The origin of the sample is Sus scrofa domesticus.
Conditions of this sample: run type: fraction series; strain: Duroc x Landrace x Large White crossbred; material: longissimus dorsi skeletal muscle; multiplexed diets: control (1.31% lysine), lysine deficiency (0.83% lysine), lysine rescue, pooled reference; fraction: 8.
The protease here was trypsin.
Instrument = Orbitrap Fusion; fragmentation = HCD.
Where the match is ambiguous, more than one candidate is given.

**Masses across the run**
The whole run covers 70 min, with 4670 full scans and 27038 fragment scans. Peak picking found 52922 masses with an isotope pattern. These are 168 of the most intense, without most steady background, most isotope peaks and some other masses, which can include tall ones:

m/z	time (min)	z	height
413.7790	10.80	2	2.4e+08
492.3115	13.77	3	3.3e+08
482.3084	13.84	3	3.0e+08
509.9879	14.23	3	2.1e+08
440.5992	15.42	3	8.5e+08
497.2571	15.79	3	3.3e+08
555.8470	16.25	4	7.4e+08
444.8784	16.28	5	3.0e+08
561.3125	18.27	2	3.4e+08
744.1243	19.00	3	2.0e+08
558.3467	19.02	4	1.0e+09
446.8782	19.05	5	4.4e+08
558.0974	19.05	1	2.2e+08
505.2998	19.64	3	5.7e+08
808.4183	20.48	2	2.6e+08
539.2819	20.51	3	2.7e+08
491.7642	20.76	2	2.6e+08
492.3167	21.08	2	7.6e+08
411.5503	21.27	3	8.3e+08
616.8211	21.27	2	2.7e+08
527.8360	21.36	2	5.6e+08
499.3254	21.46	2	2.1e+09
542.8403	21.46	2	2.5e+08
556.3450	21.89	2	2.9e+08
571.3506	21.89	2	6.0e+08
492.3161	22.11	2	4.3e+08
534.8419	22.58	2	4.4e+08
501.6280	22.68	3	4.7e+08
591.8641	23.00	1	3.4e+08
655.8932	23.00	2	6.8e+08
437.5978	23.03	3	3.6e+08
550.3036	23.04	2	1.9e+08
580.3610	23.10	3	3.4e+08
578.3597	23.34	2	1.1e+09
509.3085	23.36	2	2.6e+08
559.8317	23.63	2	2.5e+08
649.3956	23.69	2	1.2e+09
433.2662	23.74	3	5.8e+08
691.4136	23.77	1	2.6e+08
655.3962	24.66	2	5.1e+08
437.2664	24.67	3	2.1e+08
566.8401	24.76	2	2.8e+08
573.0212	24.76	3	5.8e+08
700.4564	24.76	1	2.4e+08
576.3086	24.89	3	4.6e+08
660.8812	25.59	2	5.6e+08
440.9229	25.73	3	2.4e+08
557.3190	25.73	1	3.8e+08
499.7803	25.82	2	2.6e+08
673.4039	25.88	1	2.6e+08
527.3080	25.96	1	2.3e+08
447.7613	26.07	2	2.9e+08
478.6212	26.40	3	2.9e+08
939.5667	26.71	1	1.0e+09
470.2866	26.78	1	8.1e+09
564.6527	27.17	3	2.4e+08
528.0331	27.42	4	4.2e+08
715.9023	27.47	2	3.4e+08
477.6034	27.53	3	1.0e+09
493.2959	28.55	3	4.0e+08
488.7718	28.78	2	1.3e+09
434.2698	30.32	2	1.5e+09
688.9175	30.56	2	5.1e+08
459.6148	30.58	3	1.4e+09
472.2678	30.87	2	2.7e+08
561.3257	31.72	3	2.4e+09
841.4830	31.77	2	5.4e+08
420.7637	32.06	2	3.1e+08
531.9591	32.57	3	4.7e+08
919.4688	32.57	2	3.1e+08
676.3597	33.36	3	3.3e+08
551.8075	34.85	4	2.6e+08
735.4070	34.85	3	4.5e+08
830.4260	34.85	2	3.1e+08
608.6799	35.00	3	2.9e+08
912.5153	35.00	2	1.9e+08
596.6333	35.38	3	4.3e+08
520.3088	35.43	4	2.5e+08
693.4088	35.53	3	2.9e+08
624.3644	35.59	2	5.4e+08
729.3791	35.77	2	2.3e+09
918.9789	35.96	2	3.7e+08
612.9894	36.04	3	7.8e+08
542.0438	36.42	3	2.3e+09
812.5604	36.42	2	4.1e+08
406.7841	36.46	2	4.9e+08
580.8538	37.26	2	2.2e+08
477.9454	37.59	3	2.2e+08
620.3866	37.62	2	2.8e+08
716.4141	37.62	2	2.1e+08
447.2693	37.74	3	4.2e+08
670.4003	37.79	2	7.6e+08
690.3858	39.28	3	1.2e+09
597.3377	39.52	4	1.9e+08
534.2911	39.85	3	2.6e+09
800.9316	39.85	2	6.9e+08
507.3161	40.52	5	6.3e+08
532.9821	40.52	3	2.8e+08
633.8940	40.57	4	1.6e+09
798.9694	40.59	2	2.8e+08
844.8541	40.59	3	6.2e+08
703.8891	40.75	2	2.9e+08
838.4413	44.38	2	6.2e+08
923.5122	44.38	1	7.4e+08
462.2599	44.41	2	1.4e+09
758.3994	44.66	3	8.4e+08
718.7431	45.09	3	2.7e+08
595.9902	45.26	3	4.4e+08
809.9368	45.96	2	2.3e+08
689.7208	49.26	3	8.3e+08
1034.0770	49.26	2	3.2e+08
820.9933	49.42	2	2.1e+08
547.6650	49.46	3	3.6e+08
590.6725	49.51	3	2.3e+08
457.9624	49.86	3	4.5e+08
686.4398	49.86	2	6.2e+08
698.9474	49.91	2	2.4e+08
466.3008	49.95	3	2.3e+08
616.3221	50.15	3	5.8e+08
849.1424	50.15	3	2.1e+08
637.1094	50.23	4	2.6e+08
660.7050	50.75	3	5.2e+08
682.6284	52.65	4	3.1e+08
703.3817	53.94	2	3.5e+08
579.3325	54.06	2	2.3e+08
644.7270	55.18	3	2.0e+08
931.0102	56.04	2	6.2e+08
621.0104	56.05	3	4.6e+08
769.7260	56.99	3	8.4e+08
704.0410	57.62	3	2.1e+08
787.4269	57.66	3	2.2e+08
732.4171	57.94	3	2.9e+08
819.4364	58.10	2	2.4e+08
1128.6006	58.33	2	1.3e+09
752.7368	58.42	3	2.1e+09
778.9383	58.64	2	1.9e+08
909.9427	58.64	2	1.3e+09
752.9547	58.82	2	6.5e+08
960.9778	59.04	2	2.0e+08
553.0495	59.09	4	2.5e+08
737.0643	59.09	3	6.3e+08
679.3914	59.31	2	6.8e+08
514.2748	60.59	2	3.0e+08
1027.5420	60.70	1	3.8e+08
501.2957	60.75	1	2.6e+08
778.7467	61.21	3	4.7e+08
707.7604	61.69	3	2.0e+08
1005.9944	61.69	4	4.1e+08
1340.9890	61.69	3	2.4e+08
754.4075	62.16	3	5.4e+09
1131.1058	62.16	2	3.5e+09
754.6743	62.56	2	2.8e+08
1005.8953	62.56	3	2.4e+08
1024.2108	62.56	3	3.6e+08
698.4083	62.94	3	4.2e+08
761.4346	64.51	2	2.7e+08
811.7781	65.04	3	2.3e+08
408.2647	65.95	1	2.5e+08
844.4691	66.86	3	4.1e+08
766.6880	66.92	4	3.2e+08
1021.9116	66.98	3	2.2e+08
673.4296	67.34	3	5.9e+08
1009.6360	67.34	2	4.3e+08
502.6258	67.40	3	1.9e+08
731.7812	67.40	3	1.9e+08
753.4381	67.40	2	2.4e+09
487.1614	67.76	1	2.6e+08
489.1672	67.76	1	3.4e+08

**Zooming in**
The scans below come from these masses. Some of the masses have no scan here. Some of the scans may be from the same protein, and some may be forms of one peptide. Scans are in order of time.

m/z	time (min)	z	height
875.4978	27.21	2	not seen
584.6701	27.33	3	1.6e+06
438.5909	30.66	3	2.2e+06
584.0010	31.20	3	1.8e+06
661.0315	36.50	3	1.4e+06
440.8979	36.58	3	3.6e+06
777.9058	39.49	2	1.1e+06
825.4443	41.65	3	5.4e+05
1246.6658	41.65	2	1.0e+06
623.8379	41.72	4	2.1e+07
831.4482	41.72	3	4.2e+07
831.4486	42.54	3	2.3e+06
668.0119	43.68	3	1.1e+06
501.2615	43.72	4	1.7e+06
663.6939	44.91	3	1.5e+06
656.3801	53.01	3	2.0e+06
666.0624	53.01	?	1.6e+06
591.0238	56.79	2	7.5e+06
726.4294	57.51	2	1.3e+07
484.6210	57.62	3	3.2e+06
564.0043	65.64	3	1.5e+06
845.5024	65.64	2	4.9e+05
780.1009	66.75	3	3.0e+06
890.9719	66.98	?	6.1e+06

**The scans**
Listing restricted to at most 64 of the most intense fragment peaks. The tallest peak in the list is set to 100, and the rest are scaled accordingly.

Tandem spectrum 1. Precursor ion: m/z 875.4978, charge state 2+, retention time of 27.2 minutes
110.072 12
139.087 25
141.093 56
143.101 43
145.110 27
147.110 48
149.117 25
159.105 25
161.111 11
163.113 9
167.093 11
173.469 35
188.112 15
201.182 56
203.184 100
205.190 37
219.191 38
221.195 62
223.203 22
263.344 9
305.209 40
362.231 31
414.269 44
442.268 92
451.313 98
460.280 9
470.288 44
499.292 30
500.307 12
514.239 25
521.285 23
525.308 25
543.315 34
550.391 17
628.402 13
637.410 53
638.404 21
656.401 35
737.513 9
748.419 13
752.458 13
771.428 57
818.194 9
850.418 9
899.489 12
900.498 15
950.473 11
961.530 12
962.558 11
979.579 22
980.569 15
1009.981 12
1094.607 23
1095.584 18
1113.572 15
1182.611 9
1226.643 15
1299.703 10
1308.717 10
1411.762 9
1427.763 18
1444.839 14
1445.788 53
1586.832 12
Annotation:
- 451.313: y_1+ +K[iTRAQ8plex]
- 550.391: y_2+ +V
- 637.410: y_3+ +S
- 752.458: y_4+ +D
- 979.579: y_6+ +QV
- 1094.607: y_7+ +N[Deamidated]
- 1308.717: y_9+ +TL
- 442.268: b_1+ +[iTRAQ8plex]-H
- 543.315: b_2+ +T
- 656.401: b_3+ +L
- 771.428: b_4+ +N[Deamidated]
- 899.489: b_5+ +Q
- 1113.572: b_7+ +VD
- 1299.703: b_9+ +SV
- 962.558: y_6-NH3+
- 525.308: b_2-H2O+
- 638.404: b_3-H2O+
- 1095.584: b_7-H2O+
- 1182.611: b_8-H2O+
- 414.269: a_1+
- 628.402: a_3+
- 110.072: imm(H)
- 305.209: tag ion
Peptide matches: {"[iTRAQ8plex]-HTLN[Deamidated]QVDSVK[iTRAQ8plex]": "confident, 99%"}
From: Alpha-2-HS-glycoprotein (AHSG, P29700)

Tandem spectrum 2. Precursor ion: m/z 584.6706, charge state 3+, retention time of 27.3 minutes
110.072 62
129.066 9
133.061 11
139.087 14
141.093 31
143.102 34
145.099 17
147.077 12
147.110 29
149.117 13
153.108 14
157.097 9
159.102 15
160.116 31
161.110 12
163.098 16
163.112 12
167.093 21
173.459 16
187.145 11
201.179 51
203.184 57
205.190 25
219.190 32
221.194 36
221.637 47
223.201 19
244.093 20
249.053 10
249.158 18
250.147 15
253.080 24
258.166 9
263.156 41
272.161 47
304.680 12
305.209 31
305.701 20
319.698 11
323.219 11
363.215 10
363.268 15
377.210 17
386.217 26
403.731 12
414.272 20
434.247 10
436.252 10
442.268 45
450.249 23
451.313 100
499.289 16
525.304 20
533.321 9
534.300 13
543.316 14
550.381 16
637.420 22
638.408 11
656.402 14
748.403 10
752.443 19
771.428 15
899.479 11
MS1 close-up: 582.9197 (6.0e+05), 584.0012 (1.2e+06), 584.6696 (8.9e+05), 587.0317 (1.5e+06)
Annotation:
- 451.313: y_1+ +K[iTRAQ8plex]
- 550.381: y_2+ +V
- 637.420: y_3+ +S
- 752.443: y_4+ +D
- 442.268: b_1+ +[iTRAQ8plex]-H
- 221.637: b_1++
- 543.316: b_2+ +T
- 272.161: b_2++
- 656.402: b_3+ +L
- 771.428: b_4+ +N[Deamidated]
- 386.217: b_4++
- 899.479: b_5+ +Q
- 450.249: b_5++
- 525.304: b_2-H2O+
- 263.156: b_2-H2O++
- 319.698: b_3-H2O++
- 377.210: b_4-H2O++
- 414.272: a_1+
- 244.093: int. N[Deamidated]Q
- 110.072: imm(H)
- 305.209: tag ion
Peptide matches: {"[iTRAQ8plex]-HTLN[Deamidated]QVDSVK[iTRAQ8plex] picked at isotope +2": "fairly confident, 90%"}
From: Alpha-2-HS-glycoprotein (AHSG, P29700)

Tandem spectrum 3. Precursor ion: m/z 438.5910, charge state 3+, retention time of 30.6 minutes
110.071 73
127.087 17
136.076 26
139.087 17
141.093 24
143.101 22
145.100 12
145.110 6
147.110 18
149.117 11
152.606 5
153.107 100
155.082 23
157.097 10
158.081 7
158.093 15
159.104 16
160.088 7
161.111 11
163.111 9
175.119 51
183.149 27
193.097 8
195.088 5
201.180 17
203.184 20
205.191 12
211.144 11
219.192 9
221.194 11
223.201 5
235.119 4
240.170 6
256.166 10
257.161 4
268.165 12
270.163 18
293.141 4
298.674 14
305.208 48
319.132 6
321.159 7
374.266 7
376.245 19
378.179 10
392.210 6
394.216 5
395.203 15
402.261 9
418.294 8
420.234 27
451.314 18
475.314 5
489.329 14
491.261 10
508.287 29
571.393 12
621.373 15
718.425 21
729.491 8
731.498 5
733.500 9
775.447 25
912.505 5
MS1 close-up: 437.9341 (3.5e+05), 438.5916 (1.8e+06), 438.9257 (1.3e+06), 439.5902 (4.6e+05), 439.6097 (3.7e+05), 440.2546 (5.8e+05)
Annotation:
- 175.119: y_1+ +R
- 395.203: y_3+ +GY
- 508.287: y_4+ +L
- 621.373: y_5+ +I
- 718.425: y_6+ +P
- 775.447: y_7+ +G
- 912.505: y_8+ +H
- 402.261: b_1+ +[iTRAQ8plex]-P
- 270.163: b_2++ +H
- 298.674: b_3++ +G
- 158.093: y_1-NH3+
- 321.159: y_2-NH3+
- 378.179: y_3-NH3+
- 491.261: y_4-NH3+
- 374.266: a_1+
- 268.165: int. GPI
- 110.071: imm(H)
- 136.076: imm(Y)
Peptide matches: {"[iTRAQ8plex]-PHGPILGYR": "confident, 99%"}
From: Alpha-2-HS-glycoprotein (AHSG, P29700)

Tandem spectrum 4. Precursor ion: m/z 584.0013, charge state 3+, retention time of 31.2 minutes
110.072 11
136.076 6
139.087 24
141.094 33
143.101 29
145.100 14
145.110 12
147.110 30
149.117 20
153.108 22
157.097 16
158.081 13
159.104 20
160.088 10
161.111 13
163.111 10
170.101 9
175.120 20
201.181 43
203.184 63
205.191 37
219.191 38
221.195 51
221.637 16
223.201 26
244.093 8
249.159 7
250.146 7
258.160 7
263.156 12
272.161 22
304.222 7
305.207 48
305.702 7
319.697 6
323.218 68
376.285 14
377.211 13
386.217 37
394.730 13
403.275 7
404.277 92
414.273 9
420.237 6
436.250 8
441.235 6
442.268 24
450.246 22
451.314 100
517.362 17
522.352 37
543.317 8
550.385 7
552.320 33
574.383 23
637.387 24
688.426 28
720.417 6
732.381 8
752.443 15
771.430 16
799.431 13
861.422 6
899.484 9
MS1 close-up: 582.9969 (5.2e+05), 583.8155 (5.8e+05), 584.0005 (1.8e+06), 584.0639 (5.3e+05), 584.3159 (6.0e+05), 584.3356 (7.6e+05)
Same neutral mass as scan 1, at another charge, but 4 min later. Shared peaks include scan 1's b_1+, b_2+, b_4+, b_5+, y_1+, y_2+ and y_4+.
Annotation:
- 451.314: y_1+ +K[iTRAQ8plex]
- 550.385: y_2+ +V
- 752.443: y_4+ +DS
- 442.268: b_1+ +[iTRAQ8plex]-H
- 221.637: b_1++
- 543.317: b_2+ +T
- 272.161: b_2++
- 771.430: b_4+ +LN[Deamidated]
- 386.217: b_4++
- 899.484: b_5+ +Q
- 450.246: b_5++
- 263.156: b_2-H2O++
- 319.697: b_3-H2O++
- 377.211: b_4-H2O++
- 441.235: b_5-H2O++
- 414.273: a_1+
- 110.072: imm(H)
Peptide matches: {"[iTRAQ8plex]-HTLN[Deamidated]QVDSVK[iTRAQ8plex]": "confident, 98%"}
From: Alpha-2-HS-glycoprotein (AHSG, P29700)

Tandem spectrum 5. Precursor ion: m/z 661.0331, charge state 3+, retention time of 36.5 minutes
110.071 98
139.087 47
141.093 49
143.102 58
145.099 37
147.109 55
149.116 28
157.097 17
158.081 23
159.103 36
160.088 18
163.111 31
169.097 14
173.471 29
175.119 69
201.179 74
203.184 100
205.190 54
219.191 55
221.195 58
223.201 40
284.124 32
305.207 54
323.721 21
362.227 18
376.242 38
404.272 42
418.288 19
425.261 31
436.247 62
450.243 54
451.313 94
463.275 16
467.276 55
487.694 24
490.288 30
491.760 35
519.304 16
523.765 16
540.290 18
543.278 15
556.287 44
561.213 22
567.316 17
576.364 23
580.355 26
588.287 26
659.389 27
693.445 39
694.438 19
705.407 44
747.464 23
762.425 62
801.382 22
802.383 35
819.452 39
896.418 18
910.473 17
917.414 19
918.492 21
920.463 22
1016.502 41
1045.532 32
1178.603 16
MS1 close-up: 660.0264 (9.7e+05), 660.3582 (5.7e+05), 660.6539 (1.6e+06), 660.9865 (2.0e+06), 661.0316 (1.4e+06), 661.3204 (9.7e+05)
Annotation:
- 451.313: y_1+ +K[iTRAQ8plex]
- 580.355: y_2+ +E
- 693.445: y_3+ +L
- 376.242: b_1+ +[iTRAQ8plex]-A
- 463.275: b_2+ +S
- 576.364: b_3+ +L
- 705.407: b_4+ +E
- 762.425: b_5+ +G
- 450.243: b_6++ +H
- 523.765: b_7++ +M[Oxidation]
- 588.287: b_8++ +E
- 110.071: imm(H)
Peptide matches: {"[iTRAQ8plex]-ASLEGHM[Oxidation]EILEK[iTRAQ8plex]": "confident, 99%"}
From: Ankyrin repeat domain-containing protein 2 (A0A4X1UBC7)

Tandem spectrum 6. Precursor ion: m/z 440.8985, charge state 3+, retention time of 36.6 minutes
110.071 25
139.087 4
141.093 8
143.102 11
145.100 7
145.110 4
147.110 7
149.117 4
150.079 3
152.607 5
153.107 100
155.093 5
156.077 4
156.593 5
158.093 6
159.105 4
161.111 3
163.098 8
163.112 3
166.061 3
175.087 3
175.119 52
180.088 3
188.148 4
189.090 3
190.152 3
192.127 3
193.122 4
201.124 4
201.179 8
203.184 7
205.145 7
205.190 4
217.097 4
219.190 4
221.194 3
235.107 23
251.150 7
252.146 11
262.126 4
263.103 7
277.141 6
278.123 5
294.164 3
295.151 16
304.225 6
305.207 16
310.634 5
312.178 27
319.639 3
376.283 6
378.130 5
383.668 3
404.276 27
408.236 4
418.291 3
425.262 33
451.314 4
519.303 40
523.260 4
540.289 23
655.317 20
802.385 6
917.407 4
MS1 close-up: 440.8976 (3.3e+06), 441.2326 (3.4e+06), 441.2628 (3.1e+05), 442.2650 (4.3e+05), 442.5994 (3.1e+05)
Annotation:
- 175.119: y_1+ +R
- 312.178: y_2+ +H
- 156.593: y_2++
- 425.262: y_3+ +I
- 540.289: y_4+ +D
- 655.317: y_5+ +D
- 802.385: y_6+ +F
- 917.407: y_7+ +D
- 519.303: b_2+ +[iTRAQ8plex]-VD
- 158.093: y_1-NH3+
- 295.151: y_2-NH3+
- 408.236: y_3-NH3+
- 523.260: y_4-NH3+
- 376.283: a_1+
- 235.107: int. DF-CO
- 251.150: int. IH
- 263.103: int. DF
- 378.130: int. DFD
- 110.071: imm(H)
Peptide matches: {"[iTRAQ8plex]-VDFDDIHR": "confident, 99%"}
From: Troponin T, slow skeletal muscle (TNNT1, Q75ZZ6)

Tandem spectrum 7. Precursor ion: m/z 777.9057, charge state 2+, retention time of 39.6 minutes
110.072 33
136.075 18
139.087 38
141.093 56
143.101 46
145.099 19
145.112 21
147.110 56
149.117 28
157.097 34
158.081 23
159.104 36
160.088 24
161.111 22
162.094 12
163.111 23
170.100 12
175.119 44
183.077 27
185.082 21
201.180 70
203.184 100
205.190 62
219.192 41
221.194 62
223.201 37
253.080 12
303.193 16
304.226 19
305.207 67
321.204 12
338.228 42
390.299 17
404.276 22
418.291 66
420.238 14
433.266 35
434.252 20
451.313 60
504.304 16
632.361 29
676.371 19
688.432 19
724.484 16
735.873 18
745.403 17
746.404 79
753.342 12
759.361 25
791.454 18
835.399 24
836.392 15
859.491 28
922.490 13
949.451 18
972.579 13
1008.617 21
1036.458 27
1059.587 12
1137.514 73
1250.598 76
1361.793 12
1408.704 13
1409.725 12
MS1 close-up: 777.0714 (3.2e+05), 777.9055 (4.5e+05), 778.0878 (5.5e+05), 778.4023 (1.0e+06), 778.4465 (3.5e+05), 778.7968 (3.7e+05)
Annotation:
- 175.119: y_1+ +R
- 835.399: y_7+
- 949.451: y_8+ +N
- 1036.458: y_9+ +S
- 1137.514: y_10+ +T
- 418.291: b_1+ +[iTRAQ8plex]-I
- 791.454: b_5+
- 922.490: b_6+ +M
- 390.299: a_1+
Peptide matches: {"[iTRAQ8plex]-ITSNAMINAC[Carbamidomethyl]R": "confident, 99%"}
From: Oxysterol-binding protein (OSBP, A0A8D2C1E2)

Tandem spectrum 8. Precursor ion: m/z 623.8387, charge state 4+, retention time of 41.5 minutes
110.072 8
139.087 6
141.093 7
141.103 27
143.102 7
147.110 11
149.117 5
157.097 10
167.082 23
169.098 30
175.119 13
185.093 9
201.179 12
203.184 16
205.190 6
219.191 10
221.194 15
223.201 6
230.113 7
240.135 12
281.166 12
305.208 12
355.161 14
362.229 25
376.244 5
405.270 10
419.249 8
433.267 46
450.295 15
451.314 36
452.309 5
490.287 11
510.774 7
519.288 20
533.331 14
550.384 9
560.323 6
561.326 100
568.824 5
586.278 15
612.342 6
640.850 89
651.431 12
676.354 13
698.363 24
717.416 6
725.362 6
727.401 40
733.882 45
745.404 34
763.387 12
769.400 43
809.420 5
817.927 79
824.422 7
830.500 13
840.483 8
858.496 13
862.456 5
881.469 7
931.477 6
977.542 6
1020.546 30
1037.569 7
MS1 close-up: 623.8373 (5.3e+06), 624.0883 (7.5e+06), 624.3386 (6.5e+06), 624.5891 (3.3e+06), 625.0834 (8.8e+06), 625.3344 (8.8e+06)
Annotation:
- 175.119: y_1+ +R
- 586.278: y_5+
- 1037.569: y_9+
- 519.288: y_9++
- 568.824: y_10++ +V
- 612.342: y_11++ +S
- 640.850: y_12++ +G
- 698.363: y_13++ +D
- 733.882: y_14++ +A
- 769.400: y_15++ +A
- 817.927: y_16++ +P
- 561.326: b_3+ +[iTRAQ8plex]-GAQ
- 858.496: b_6+ +PSI
- 824.422: y_7-NH3+
- 1020.546: y_9-NH3+
- 510.774: y_9-NH3++
- 809.420: y_16-NH3++
- 727.401: b_5-H2O+
- 840.483: b_6-H2O+
- 533.331: a_3+
- 830.500: a_6+
- 141.103: int. PA-CO
- 157.097: int. PS-CO
- 167.082: int. PS-H2O
- 169.098: int. PA
- 185.093: int. PS
- 240.135: int. PAA
- 355.161: int. PAAD
Peptide matches: {"[iTRAQ8plex]-GAQPSIPAADGSVPVVRPC[Carbamidomethyl]PGR": "confident, 99%"}
From: Alpha-2-HS-glycoprotein (AHSG, P29700)

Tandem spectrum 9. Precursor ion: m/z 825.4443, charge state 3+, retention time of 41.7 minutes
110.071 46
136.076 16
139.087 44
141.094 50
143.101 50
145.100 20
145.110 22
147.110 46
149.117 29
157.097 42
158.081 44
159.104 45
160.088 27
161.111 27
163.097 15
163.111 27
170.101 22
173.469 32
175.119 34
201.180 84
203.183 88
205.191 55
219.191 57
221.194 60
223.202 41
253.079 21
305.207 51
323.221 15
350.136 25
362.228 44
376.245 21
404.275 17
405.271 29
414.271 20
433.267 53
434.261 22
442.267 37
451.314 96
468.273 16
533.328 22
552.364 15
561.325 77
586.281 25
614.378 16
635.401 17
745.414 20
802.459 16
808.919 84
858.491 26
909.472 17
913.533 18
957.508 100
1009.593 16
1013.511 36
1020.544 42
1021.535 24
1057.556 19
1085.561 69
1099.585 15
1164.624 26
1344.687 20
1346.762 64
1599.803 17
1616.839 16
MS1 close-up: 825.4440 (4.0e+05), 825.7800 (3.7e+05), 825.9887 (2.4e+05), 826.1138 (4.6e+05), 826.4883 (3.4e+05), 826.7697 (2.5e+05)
Annotation:
- 175.119: y_1+ +R
- 586.281: y_5+
- 1616.839: y_16+
- 808.919: y_16++
- 957.508: y_19++ +PSI
- 1021.535: y_20++ +Q
- 362.228: b_1+ +[iTRAQ8plex]-G
- 433.267: b_2+ +A
- 561.325: b_3+ +Q
- 745.414: b_5+ +PS
- 858.491: b_6+ +I
- 1020.544: y_9-NH3+
- 1599.803: y_16-NH3+
- 405.271: a_2+
- 533.328: a_3+
Peptide matches: {"[iTRAQ8plex]-GAQPSIPAAD[Dehydrated]GSVPVVRPC[Carbamidomethyl]PGR": "doubtful, 20%", "[iTRAQ8plex]-GAQPSIPAADGS[Dehydrated]VPVVRPC[Carbamidomethyl]PGR": "doubtful, 15%"}
Positional isomers that this scan does not fully resolve.
From: Alpha-2-HS-glycoprotein (AHSG, P29700), if the peptide is right

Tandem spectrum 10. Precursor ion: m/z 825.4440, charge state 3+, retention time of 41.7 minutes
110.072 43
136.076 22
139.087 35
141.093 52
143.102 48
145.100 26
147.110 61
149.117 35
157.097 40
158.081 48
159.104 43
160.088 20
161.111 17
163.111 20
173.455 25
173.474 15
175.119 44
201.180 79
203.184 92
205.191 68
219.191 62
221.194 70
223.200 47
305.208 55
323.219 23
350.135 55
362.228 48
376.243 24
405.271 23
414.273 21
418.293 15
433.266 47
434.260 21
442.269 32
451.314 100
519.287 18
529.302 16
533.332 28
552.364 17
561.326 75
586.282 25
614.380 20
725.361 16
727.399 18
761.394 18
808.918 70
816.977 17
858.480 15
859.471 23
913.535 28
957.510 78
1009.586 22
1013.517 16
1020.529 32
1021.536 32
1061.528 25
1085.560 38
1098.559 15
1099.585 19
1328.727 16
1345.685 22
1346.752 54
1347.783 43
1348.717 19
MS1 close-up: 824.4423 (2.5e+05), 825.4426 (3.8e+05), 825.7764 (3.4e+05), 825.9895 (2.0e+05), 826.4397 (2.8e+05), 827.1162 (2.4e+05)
Annotation:
- 175.119: y_1+ +R
- 586.282: y_5+
- 519.287: y_9++
- 808.918: y_16++
- 957.510: y_19++ +PSI
- 1021.536: y_20++ +Q
- 362.228: b_1+ +[iTRAQ8plex]-G
- 433.266: b_2+ +A
- 561.326: b_3+ +Q
- 725.361: y_6-NH3+
- 1020.529: y_9-NH3+
- 727.399: b_5-H2O+
- 405.271: a_2+
- 533.332: a_3+
Peptide matches: {"[iTRAQ8plex]-GAQPSIPAAD[Dehydrated]GSVPVVRPC[Carbamidomethyl]PGR": "doubtful, 20%", "[iTRAQ8plex]-GAQPSIPAADGS[Dehydrated]VPVVRPC[Carbamidomethyl]PGR": "doubtful, 15%"}
Positional isomers that this scan does not fully resolve.
From: Alpha-2-HS-glycoprotein (AHSG, P29700), if the peptide is right

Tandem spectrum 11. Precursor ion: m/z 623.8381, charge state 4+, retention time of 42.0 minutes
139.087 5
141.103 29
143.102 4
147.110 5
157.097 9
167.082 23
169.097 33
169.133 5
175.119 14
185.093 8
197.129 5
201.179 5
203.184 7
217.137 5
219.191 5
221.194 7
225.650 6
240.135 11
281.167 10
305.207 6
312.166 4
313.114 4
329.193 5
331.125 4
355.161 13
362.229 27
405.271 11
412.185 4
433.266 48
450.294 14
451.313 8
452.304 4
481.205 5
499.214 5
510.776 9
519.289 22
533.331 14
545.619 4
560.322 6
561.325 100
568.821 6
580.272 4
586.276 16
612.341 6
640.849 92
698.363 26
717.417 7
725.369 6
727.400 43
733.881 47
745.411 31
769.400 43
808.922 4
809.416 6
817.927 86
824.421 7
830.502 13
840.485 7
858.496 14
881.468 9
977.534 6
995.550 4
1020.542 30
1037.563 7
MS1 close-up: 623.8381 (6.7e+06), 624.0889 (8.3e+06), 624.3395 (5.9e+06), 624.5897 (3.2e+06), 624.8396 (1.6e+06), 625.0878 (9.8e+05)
The same precursor as scan 8. Recurring here: scan 8's y_9++, y_10++, y_11++, y_12++, y_13++, y_14++, y_15++ and y_16++.
Annotation:
- 175.119: y_1+ +R
- 329.193: y_3+ +PG
- 586.276: y_5+ +PC[Carbamidomethyl]
- 1037.563: y_9+
- 519.289: y_9++
- 568.821: y_10++ +V
- 612.341: y_11++ +S
- 640.849: y_12++ +G
- 698.363: y_13++ +D
- 733.881: y_14++ +A
- 769.400: y_15++ +A
- 817.927: y_16++ +P
- 545.619: y_16+++
- 362.229: b_1+ +[iTRAQ8plex]-G
- 433.266: b_2+ +A
- 561.325: b_3+ +Q
- 745.411: b_5+ +PS
- 858.496: b_6+ +I
- 312.166: y_3-NH3+
- 824.421: y_7-NH3+
- 1020.542: y_9-NH3+
- 510.776: y_9-NH3++
- 725.369: y_14-NH3++
- 808.922: y_16-H2O++
- 809.416: y_16-NH3++
- 727.400: b_5-H2O+
- 840.485: b_6-H2O+
- 405.271: a_2+
- 533.331: a_3+
- 717.417: a_5+
- 830.502: a_6+
- 141.103: int. PA-CO
- 157.097: int. PS-CO
- 167.082: int. PS-H2O
- 169.097: int. PA
- 169.133: int. VP-CO
- 185.093: int. PS
- 197.129: int. VP
- 240.135: int. PAA
- 331.125: int. ADGS
- 355.161: int. PAAD
- 412.185: int. PAADG
- 499.214: int. PAADGS
Peptide matches: {"[iTRAQ8plex]-GAQPSIPAADGSVPVVRPC[Carbamidomethyl]PGR": "confident, 99%"}
From: Alpha-2-HS-glycoprotein (AHSG, P29700)

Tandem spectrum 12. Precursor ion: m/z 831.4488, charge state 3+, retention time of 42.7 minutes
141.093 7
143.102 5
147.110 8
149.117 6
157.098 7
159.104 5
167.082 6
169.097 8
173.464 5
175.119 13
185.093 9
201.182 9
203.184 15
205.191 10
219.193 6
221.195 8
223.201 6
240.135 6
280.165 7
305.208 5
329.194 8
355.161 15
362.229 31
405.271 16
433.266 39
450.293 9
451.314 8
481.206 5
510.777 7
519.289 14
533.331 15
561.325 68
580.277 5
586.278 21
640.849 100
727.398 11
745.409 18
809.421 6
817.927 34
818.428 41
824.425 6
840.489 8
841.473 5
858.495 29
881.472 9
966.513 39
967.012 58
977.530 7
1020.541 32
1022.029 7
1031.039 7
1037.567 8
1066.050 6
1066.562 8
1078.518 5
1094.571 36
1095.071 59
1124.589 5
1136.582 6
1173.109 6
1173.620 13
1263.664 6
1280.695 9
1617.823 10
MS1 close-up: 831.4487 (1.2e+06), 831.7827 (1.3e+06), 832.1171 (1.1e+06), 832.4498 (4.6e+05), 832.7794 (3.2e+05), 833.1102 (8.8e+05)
The same neutral mass as scan 8, in a different charge state. The peaks in common include that scan's b_3+, b_6+, y_1+, y_5+, y_9+, y_9++, y_12++ and y_16++.
Annotation:
- 175.119: y_1+ +R
- 329.194: y_3+ +PG
- 586.278: y_5+ +PC[Carbamidomethyl]
- 1037.567: y_9+
- 519.289: y_9++
- 1280.695: y_12+ +GSV
- 640.849: y_12++
- 817.927: y_16++
- 966.513: y_19++ +PSI
- 1066.050: y_21++ +AQ
- 362.229: b_1+ +[iTRAQ8plex]-G
- 433.266: b_2+ +A
- 561.325: b_3+ +Q
- 745.409: b_5+ +PS
- 858.495: b_6+ +I
- 824.425: y_7-NH3+
- 1020.541: y_9-NH3+
- 510.777: y_9-NH3++
- 1263.664: y_12-NH3+
- 1617.823: y_16-NH3+
- 809.421: y_16-NH3++
- 1022.029: y_20-NH3++
- 727.398: b_5-H2O+
- 840.489: b_6-H2O+
- 841.473: b_6-NH3+
- 405.271: a_2+
- 533.331: a_3+
- 157.098: int. PS-CO
- 167.082: int. PS-H2O
- 169.097: int. PA
- 185.093: int. PS
- 240.135: int. PAA
- 355.161: int. PAAD
- 818.428: y_16++ 13C
- 967.012: y_19++ 13C
Peptide matches: {"[iTRAQ8plex]-GAQPSIPAADGSVPVVRPC[Carbamidomethyl]PGR": "fairly confident, 90%"}
From: Alpha-2-HS-glycoprotein (AHSG, P29700)

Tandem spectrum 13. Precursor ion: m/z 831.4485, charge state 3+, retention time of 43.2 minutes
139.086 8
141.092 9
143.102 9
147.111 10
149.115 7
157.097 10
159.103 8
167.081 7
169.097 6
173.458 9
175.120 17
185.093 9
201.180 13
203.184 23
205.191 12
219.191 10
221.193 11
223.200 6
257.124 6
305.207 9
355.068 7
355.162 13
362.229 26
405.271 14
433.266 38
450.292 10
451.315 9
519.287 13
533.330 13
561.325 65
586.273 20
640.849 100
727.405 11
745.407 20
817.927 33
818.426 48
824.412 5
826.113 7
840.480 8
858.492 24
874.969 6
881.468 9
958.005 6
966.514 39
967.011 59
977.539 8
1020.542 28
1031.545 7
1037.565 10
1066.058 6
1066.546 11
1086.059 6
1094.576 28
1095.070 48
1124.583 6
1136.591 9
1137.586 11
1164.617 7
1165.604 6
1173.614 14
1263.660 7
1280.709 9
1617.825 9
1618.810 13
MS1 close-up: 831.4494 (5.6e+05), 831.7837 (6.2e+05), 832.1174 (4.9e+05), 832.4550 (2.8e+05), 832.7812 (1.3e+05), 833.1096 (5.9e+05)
The same neutral mass as scan 11, at another charge. Recurring here: that scan's b_5+, b_6+, y_1+, y_5+, y_9+, y_9++, y_12++ and y_16++.
Annotation:
- 175.120: y_1+ +R
- 586.273: y_5+
- 1037.565: y_9+
- 519.287: y_9++
- 1280.709: y_12+ +GSV
- 640.849: y_12++
- 817.927: y_16++
- 966.514: y_19++ +PSI
- 1066.058: y_21++ +AQ
- 362.229: b_1+ +[iTRAQ8plex]-G
- 433.266: b_2+ +A
- 561.325: b_3+ +Q
- 745.407: b_5+ +PS
- 858.492: b_6+ +I
- 824.412: y_7-NH3+
- 1020.542: y_9-NH3+
- 1263.660: y_12-NH3+
- 1617.825: y_16-NH3+
- 958.005: y_19-NH3++
- 727.405: b_5-H2O+
- 840.480: b_6-H2O+
- 405.271: a_2+
- 533.330: a_3+
- 157.097: int. PS-CO
- 167.081: int. PS-H2O
- 169.097: int. PA
- 185.093: int. PS
- 355.162: int. PAAD
- 818.426: y_16++ 13C
- 967.011: y_19++ 13C
Peptide matches: {"[iTRAQ8plex]-GAQPSIPAADGSVPVVRPC[Carbamidomethyl]PGR": "fairly confident, 90%"}
From: Alpha-2-HS-glycoprotein (AHSG, P29700)

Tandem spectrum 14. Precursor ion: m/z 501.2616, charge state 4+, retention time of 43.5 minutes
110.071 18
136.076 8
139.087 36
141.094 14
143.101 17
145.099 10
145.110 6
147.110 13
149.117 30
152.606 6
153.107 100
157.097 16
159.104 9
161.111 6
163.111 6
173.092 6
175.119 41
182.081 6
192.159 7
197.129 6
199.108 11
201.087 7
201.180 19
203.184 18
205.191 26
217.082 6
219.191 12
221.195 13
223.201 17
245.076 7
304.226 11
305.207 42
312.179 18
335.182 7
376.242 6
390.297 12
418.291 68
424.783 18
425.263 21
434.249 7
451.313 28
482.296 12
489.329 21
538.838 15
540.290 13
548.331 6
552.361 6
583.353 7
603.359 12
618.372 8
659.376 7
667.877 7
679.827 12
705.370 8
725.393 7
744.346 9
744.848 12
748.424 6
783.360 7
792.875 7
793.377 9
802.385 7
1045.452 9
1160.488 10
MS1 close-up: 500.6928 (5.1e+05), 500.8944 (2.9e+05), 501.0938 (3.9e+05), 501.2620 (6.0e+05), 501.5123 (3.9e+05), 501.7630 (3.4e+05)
Relative to scan 6, this peptide measures about 681.34 Da heavier. Recurring here: that scan's y_1+, y_2+, y_3+, y_4+ and y_6+.
Annotation:
- 175.119: y_1+ +R
- 312.179: y_2+ +H
- 425.263: y_3+ +I
- 540.290: y_4+ +D
- 802.385: y_6+ +FD
- 679.827: y_11++
- 744.346: y_12++ +E
- 792.875: y_13++ +P
- 110.071: imm(H)
- 744.848: y_12++ 13C
- 793.377: y_13++ 13C
Peptide matches: {"[iTRAQ8plex]-IPEGERVDFDDIHR": "confident, 99%"}
From: Troponin T, slow skeletal muscle (TNNT1, Q75ZZ6)

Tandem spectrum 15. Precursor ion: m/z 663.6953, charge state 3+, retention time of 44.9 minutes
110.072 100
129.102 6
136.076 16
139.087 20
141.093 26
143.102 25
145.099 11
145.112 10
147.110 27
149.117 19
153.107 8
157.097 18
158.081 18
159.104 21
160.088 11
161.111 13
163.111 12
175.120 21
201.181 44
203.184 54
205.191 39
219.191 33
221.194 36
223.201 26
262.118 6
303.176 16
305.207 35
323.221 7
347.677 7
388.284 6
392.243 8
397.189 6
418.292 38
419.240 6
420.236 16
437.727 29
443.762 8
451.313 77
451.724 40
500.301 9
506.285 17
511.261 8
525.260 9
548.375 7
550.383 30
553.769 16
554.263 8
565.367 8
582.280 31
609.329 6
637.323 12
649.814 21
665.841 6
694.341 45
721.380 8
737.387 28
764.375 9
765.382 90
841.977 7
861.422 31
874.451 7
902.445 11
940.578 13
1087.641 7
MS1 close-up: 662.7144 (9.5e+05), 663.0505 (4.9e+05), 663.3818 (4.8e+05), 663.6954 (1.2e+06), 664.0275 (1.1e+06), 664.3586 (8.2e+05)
Annotation:
- 451.313: y_1+ +K[iTRAQ8plex]
- 550.383: y_2+ +V
- 940.578: y_6+
- 1087.641: y_7+ +F
- 392.243: b_1+ +[iTRAQ8plex]-S
- 506.285: b_2+ +N
- 637.323: b_3+ +M
- 694.341: b_4+ +G
- 765.382: b_5+ +A
- 902.445: b_6+ +H
- 451.724: b_6++
- 525.260: b_7++ +F
- 553.769: b_8++ +G
- 582.280: b_9++ +G
- 609.329: a_3+
- 737.387: a_5+
- 874.451: a_6+
- 262.118: int. FGG
- 110.072: imm(H)
- 136.076: imm(Y)
Peptide matches: {"[iTRAQ8plex]-SNMGAHFGGYLVK[iTRAQ8plex]": "confident, 99%"}
From: Troponin T, slow skeletal muscle (TNNT1, Q75ZZ6)

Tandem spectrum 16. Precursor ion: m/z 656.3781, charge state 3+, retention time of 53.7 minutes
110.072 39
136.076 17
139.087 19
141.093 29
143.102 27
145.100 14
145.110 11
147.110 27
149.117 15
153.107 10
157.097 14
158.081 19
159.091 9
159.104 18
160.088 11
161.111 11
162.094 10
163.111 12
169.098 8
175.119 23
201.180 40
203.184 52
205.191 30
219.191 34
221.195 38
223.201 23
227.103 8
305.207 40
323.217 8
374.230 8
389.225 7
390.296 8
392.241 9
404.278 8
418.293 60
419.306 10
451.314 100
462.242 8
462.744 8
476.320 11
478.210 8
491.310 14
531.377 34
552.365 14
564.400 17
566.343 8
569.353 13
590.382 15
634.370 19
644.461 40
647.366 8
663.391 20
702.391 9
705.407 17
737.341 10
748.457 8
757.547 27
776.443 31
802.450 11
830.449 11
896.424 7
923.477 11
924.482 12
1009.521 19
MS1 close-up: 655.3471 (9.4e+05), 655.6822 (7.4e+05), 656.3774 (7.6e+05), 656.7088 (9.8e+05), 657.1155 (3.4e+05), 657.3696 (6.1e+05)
Annotation:
- 451.314: y_1+ +K[iTRAQ8plex]
- 552.365: y_2+ +T
- 830.449: y_4+ +M[Oxidation]M
- 418.293: b_1+ +[iTRAQ8plex]-L
- 531.377: b_2+ +L
- 644.461: b_3+ +L
- 757.547: b_4+ +L
- 476.320: b_6++ +HG
- 569.353: b_8++ +AD
- 1009.521: y_7-CH4SO+
- 390.296: a_1+
- 110.072: imm(H)
Peptide matches: {"[iTRAQ8plex]-LLLLHGADM[Oxidation]MTK[iTRAQ8plex]": "tentative, 45%", "[iTRAQ8plex]-LLLLHGADMM[Oxidation]TK[iTRAQ8plex]": "tentative, 40%"}
Positional isomers that this scan does not fully resolve.
From: Ankyrin repeat domain-containing protein 2 (A0A4X1UBC7)

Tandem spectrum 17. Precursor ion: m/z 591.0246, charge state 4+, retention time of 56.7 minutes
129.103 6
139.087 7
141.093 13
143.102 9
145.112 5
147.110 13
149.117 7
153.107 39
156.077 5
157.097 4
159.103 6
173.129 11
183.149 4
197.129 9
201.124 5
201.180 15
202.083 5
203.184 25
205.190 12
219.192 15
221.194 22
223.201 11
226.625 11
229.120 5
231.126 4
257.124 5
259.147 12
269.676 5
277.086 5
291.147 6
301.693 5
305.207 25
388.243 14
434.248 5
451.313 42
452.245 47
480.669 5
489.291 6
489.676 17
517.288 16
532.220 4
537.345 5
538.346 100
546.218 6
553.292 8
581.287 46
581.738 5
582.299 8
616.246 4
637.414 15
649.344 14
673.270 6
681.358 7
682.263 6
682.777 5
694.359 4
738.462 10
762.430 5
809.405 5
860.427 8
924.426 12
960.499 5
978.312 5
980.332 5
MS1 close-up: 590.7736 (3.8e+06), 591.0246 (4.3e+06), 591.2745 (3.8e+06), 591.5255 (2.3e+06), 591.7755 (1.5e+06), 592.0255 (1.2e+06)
Annotation: no ion series assigned
Peptide matches: unknown

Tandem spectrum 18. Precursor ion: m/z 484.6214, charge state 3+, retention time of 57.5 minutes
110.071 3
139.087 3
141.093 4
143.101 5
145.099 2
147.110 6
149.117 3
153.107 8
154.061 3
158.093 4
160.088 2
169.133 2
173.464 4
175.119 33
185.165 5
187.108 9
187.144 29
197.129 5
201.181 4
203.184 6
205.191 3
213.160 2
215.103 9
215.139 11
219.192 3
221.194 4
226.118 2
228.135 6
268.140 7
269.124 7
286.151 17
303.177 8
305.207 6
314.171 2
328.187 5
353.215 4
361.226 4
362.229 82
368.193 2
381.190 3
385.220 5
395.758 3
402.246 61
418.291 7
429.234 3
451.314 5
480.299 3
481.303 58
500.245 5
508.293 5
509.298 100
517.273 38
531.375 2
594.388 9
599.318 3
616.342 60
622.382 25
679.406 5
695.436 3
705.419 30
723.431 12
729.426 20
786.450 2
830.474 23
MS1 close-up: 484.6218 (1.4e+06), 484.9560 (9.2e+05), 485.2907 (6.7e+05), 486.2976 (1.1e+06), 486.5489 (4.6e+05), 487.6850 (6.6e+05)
Annotation:
- 175.119: y_1+ +R
- 303.177: y_2+ +Q
- 402.246: y_3+ +V
- 517.273: y_4+ +D
- 616.342: y_5+ +V
- 729.426: y_6+ +I
- 830.474: y_7+ +T
- 509.298: b_2+ +[iTRAQ8plex]-GF
- 622.382: b_3+ +I
- 723.431: b_4+ +T
- 158.093: y_1-NH3+
- 286.151: y_2-NH3+
- 385.220: y_3-NH3+
- 500.245: y_4-NH3+
- 599.318: y_5-NH3+
- 705.419: b_4-H2O+
- 481.303: a_2+
- 594.388: a_3+
- 695.436: a_4+
- 185.165: int. IV-CO
- 187.108: int. VD-CO
- 187.144: int. IT-CO
- 197.129: int. IT-H2O
- 213.160: int. IV
- 215.103: int. VD
- 215.139: int. IT
- 228.135: int. VQ
- 314.171: int. VDV
- 328.187: int. IVD
- 429.234: int. TIVD
Peptide matches: {"[iTRAQ8plex]-GFITIVDVQR": "confident, 99%"}
From: Glycerol-3-phosphate dehydrogenase (GPD2, A0A286ZKW5)

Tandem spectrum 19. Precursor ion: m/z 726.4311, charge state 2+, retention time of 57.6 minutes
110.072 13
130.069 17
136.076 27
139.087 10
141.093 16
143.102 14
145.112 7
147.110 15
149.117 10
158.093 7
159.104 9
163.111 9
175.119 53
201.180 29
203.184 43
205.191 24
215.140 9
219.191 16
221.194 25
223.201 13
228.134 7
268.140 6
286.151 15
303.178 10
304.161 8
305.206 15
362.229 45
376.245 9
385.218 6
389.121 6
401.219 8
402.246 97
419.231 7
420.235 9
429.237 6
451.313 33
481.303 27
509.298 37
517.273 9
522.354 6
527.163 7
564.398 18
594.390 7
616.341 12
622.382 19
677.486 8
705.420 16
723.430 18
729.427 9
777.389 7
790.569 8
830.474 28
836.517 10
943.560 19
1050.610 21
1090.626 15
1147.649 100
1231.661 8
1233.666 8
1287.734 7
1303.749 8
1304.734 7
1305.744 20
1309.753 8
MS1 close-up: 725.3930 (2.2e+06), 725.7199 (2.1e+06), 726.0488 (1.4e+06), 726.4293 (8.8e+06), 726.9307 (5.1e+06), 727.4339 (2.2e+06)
Same neutral mass as scan 18, at another charge and at about the same time. Recurring here: scan 18's b_4+, y_1+, y_2+, y_3+, y_4+, y_5+, y_6+ and y_7+.
Annotation:
- 175.119: y_1+ +R
- 303.178: y_2+ +Q
- 402.246: y_3+ +V
- 517.273: y_4+ +D
- 616.341: y_5+ +V
- 729.427: y_6+ +I
- 830.474: y_7+ +T
- 943.560: y_8+ +I
- 1090.626: y_9+ +F
- 509.298: b_2+ +[iTRAQ8plex]-GF
- 622.382: b_3+ +I
- 723.430: b_4+ +T
- 836.517: b_5+ +I
- 1050.610: b_7+ +VD
- 158.093: y_1-NH3+
- 286.151: y_2-NH3+
- 385.218: y_3-NH3+
- 705.420: b_4-H2O+
- 481.303: a_2+
- 594.390: a_3+
- 215.140: int. IT
- 228.134: int. VQ
- 429.237: int. TIVD
Peptide matches: {"[iTRAQ8plex]-GFITIVDVQR": "confident, 99%"}
From: Glycerol-3-phosphate dehydrogenase (GPD2, A0A286ZKW5)

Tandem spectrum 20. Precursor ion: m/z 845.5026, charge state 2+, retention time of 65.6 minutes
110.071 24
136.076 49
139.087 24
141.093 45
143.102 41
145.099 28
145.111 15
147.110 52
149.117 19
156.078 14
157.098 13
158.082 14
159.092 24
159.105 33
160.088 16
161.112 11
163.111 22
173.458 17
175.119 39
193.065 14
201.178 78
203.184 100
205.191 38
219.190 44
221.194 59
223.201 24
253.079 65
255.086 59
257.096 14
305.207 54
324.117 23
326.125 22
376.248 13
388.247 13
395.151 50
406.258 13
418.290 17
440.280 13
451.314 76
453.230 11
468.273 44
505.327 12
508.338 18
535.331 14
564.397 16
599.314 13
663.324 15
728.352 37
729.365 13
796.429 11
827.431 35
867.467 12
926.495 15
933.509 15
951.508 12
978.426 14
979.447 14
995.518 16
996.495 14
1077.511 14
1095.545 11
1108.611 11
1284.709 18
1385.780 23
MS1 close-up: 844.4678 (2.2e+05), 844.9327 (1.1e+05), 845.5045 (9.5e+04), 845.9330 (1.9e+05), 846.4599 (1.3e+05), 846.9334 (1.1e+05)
Annotation:
- 451.314: y_1+ +K[iTRAQ8plex]
- 564.397: y_2+ +L
- 468.273: b_1+ +[iTRAQ8plex]-Y
- 599.314: b_2+ +M
- 728.352: b_3+ +E
- 827.431: b_4+ +V
- 926.495: b_5+ +V
- 995.518: b_6-H2O+
- 1108.611: b_7-H2O+
- 440.280: a_1+
- 136.076: imm(Y)
Peptide matches: {"[iTRAQ8plex]-YMEVVSLLK[iTRAQ8plex]": "confident, 99%"}
From: Glycerol-3-phosphate dehydrogenase (GPD2, A0A286ZKW5)

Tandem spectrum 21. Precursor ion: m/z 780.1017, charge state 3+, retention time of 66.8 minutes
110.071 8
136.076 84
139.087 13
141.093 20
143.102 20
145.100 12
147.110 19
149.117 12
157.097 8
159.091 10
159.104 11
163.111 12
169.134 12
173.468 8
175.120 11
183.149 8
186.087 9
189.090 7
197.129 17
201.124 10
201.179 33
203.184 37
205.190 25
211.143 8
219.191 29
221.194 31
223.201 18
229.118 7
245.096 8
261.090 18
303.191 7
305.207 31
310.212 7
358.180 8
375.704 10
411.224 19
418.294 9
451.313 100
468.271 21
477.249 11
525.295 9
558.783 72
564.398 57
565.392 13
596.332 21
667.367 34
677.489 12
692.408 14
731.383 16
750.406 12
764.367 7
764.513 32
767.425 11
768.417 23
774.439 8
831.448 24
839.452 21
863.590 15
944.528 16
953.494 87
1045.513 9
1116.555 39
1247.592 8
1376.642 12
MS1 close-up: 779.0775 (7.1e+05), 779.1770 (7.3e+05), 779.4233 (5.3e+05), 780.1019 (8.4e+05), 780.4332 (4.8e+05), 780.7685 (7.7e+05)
Against scan 20, this peptide measures about 648.29 Da heavier. Shared peaks include scan 20's b_1+, y_1+ and y_2+. Shifted by that mass: scan 20's b_2+ to 1247.592 (b_9+ here), b_3+ to 1376.642 (b_10+ here).
Annotation:
- 451.313: y_1+ +K[iTRAQ8plex]
- 564.398: y_2+ +L
- 677.489: y_3+ +L
- 764.513: y_4+ +S
- 863.590: y_5+ +V
- 468.271: b_1+ +[iTRAQ8plex]-Y
- 525.295: b_2+ +G
- 596.332: b_3+ +A
- 667.367: b_4+ +A
- 768.417: b_5+ +T
- 839.452: b_6+ +A
- 953.494: b_7+ +N
- 1116.555: b_8+ +Y
- 1247.592: b_9+ +M
- 1376.642: b_10+ +E
- 750.406: b_5-H2O+
- 186.087: int. AN
- 201.124: int. SL
- 229.118: int. EV
- 261.090: int. ME
- 136.076: imm(Y)
Peptide matches: {"[iTRAQ8plex]-YGAATANYMEVVSLLK[iTRAQ8plex]": "confident, 99%"}
From: Glycerol-3-phosphate dehydrogenase (GPD2, A0A286ZKW5)

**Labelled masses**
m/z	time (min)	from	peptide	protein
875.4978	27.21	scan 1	[iTRAQ8plex]-HTLN[Deamidated]QVDSVK[iTRAQ8plex]	AHSG
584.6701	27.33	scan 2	[iTRAQ8plex]-HTLN[Deamidated]QVDSVK[iTRAQ8plex] picked at isotope +2	AHSG
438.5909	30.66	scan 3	[iTRAQ8plex]-PHGPILGYR	AHSG
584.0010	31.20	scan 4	[iTRAQ8plex]-HTLN[Deamidated]QVDSVK[iTRAQ8plex]	AHSG
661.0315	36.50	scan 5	[iTRAQ8plex]-ASLEGHM[Oxidation]EILEK[iTRAQ8plex]	Ankyrin repeat domain-containing protein 2 (A0A4X1UBC7)
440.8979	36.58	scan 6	[iTRAQ8plex]-VDFDDIHR	TNNT1
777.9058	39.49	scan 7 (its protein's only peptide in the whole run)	[iTRAQ8plex]-ITSNAMINAC[Carbamidomethyl]R	OSBP (rests on one peptide)
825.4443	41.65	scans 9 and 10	[iTRAQ8plex]-GAQPSIPAAD[Dehydrated]GSVPVVRPC[Carbamidomethyl]PGR (only a guess)	AHSG, if the peptide is right
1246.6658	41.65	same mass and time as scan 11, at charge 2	[iTRAQ8plex]-GAQPSIPAADGSVPVVRPC[Carbamidomethyl]PGR	AHSG
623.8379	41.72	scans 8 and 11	[iTRAQ8plex]-GAQPSIPAADGSVPVVRPC[Carbamidomethyl]PGR	AHSG
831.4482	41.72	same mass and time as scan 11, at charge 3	[iTRAQ8plex]-GAQPSIPAADGSVPVVRPC[Carbamidomethyl]PGR	AHSG
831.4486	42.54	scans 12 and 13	[iTRAQ8plex]-GAQPSIPAADGSVPVVRPC[Carbamidomethyl]PGR	AHSG
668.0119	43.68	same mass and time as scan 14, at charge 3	[iTRAQ8plex]-IPEGERVDFDDIHR	TNNT1
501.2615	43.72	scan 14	[iTRAQ8plex]-IPEGERVDFDDIHR	TNNT1
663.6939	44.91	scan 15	[iTRAQ8plex]-SNMGAHFGGYLVK[iTRAQ8plex]	TNNT1
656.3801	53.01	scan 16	[iTRAQ8plex]-LLLLHGADM[Oxidation]MTK[iTRAQ8plex] (site uncertain)	Ankyrin repeat domain-containing protein 2 (A0A4X1UBC7)
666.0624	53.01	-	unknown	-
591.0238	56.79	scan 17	unknown	-
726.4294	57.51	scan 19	[iTRAQ8plex]-GFITIVDVQR	GPD2
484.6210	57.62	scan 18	[iTRAQ8plex]-GFITIVDVQR	GPD2
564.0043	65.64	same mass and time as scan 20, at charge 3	[iTRAQ8plex]-YMEVVSLLK[iTRAQ8plex]	GPD2
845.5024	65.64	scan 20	[iTRAQ8plex]-YMEVVSLLK[iTRAQ8plex]	GPD2
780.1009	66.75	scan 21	[iTRAQ8plex]-YGAATANYMEVVSLLK[iTRAQ8plex]	GPD2
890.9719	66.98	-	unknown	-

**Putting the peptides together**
- Scans 1, 2, 3, 4, 8, 11, 12 and 13: 3 peptides of Alpha-2-HS-glycoprotein (AHSG, P29700). These scans cover residues 17-25, 55-64 and 335-356 of its 362 residues. Scans 9 and 10 may belong here too.
- Scans 5 and 16: 2 peptides of Ankyrin repeat domain-containing protein 2 (A0A4X1UBC7). These scans cover residues 196-207 and 306-317 of its 367 residues.
- Scans 6, 14 and 15: 3 peptides of Troponin T, slow skeletal muscle (TNNT1, Q75ZZ6). These scans cover residues 55-68 and 155-167 of its 262 residues.
- Scans 18, 19, 20 and 21: 3 peptides of Glycerol-3-phosphate dehydrogenase (GPD2, A0A286ZKW5). These scans cover residues 291-306 and 693-702 of its 779 residues.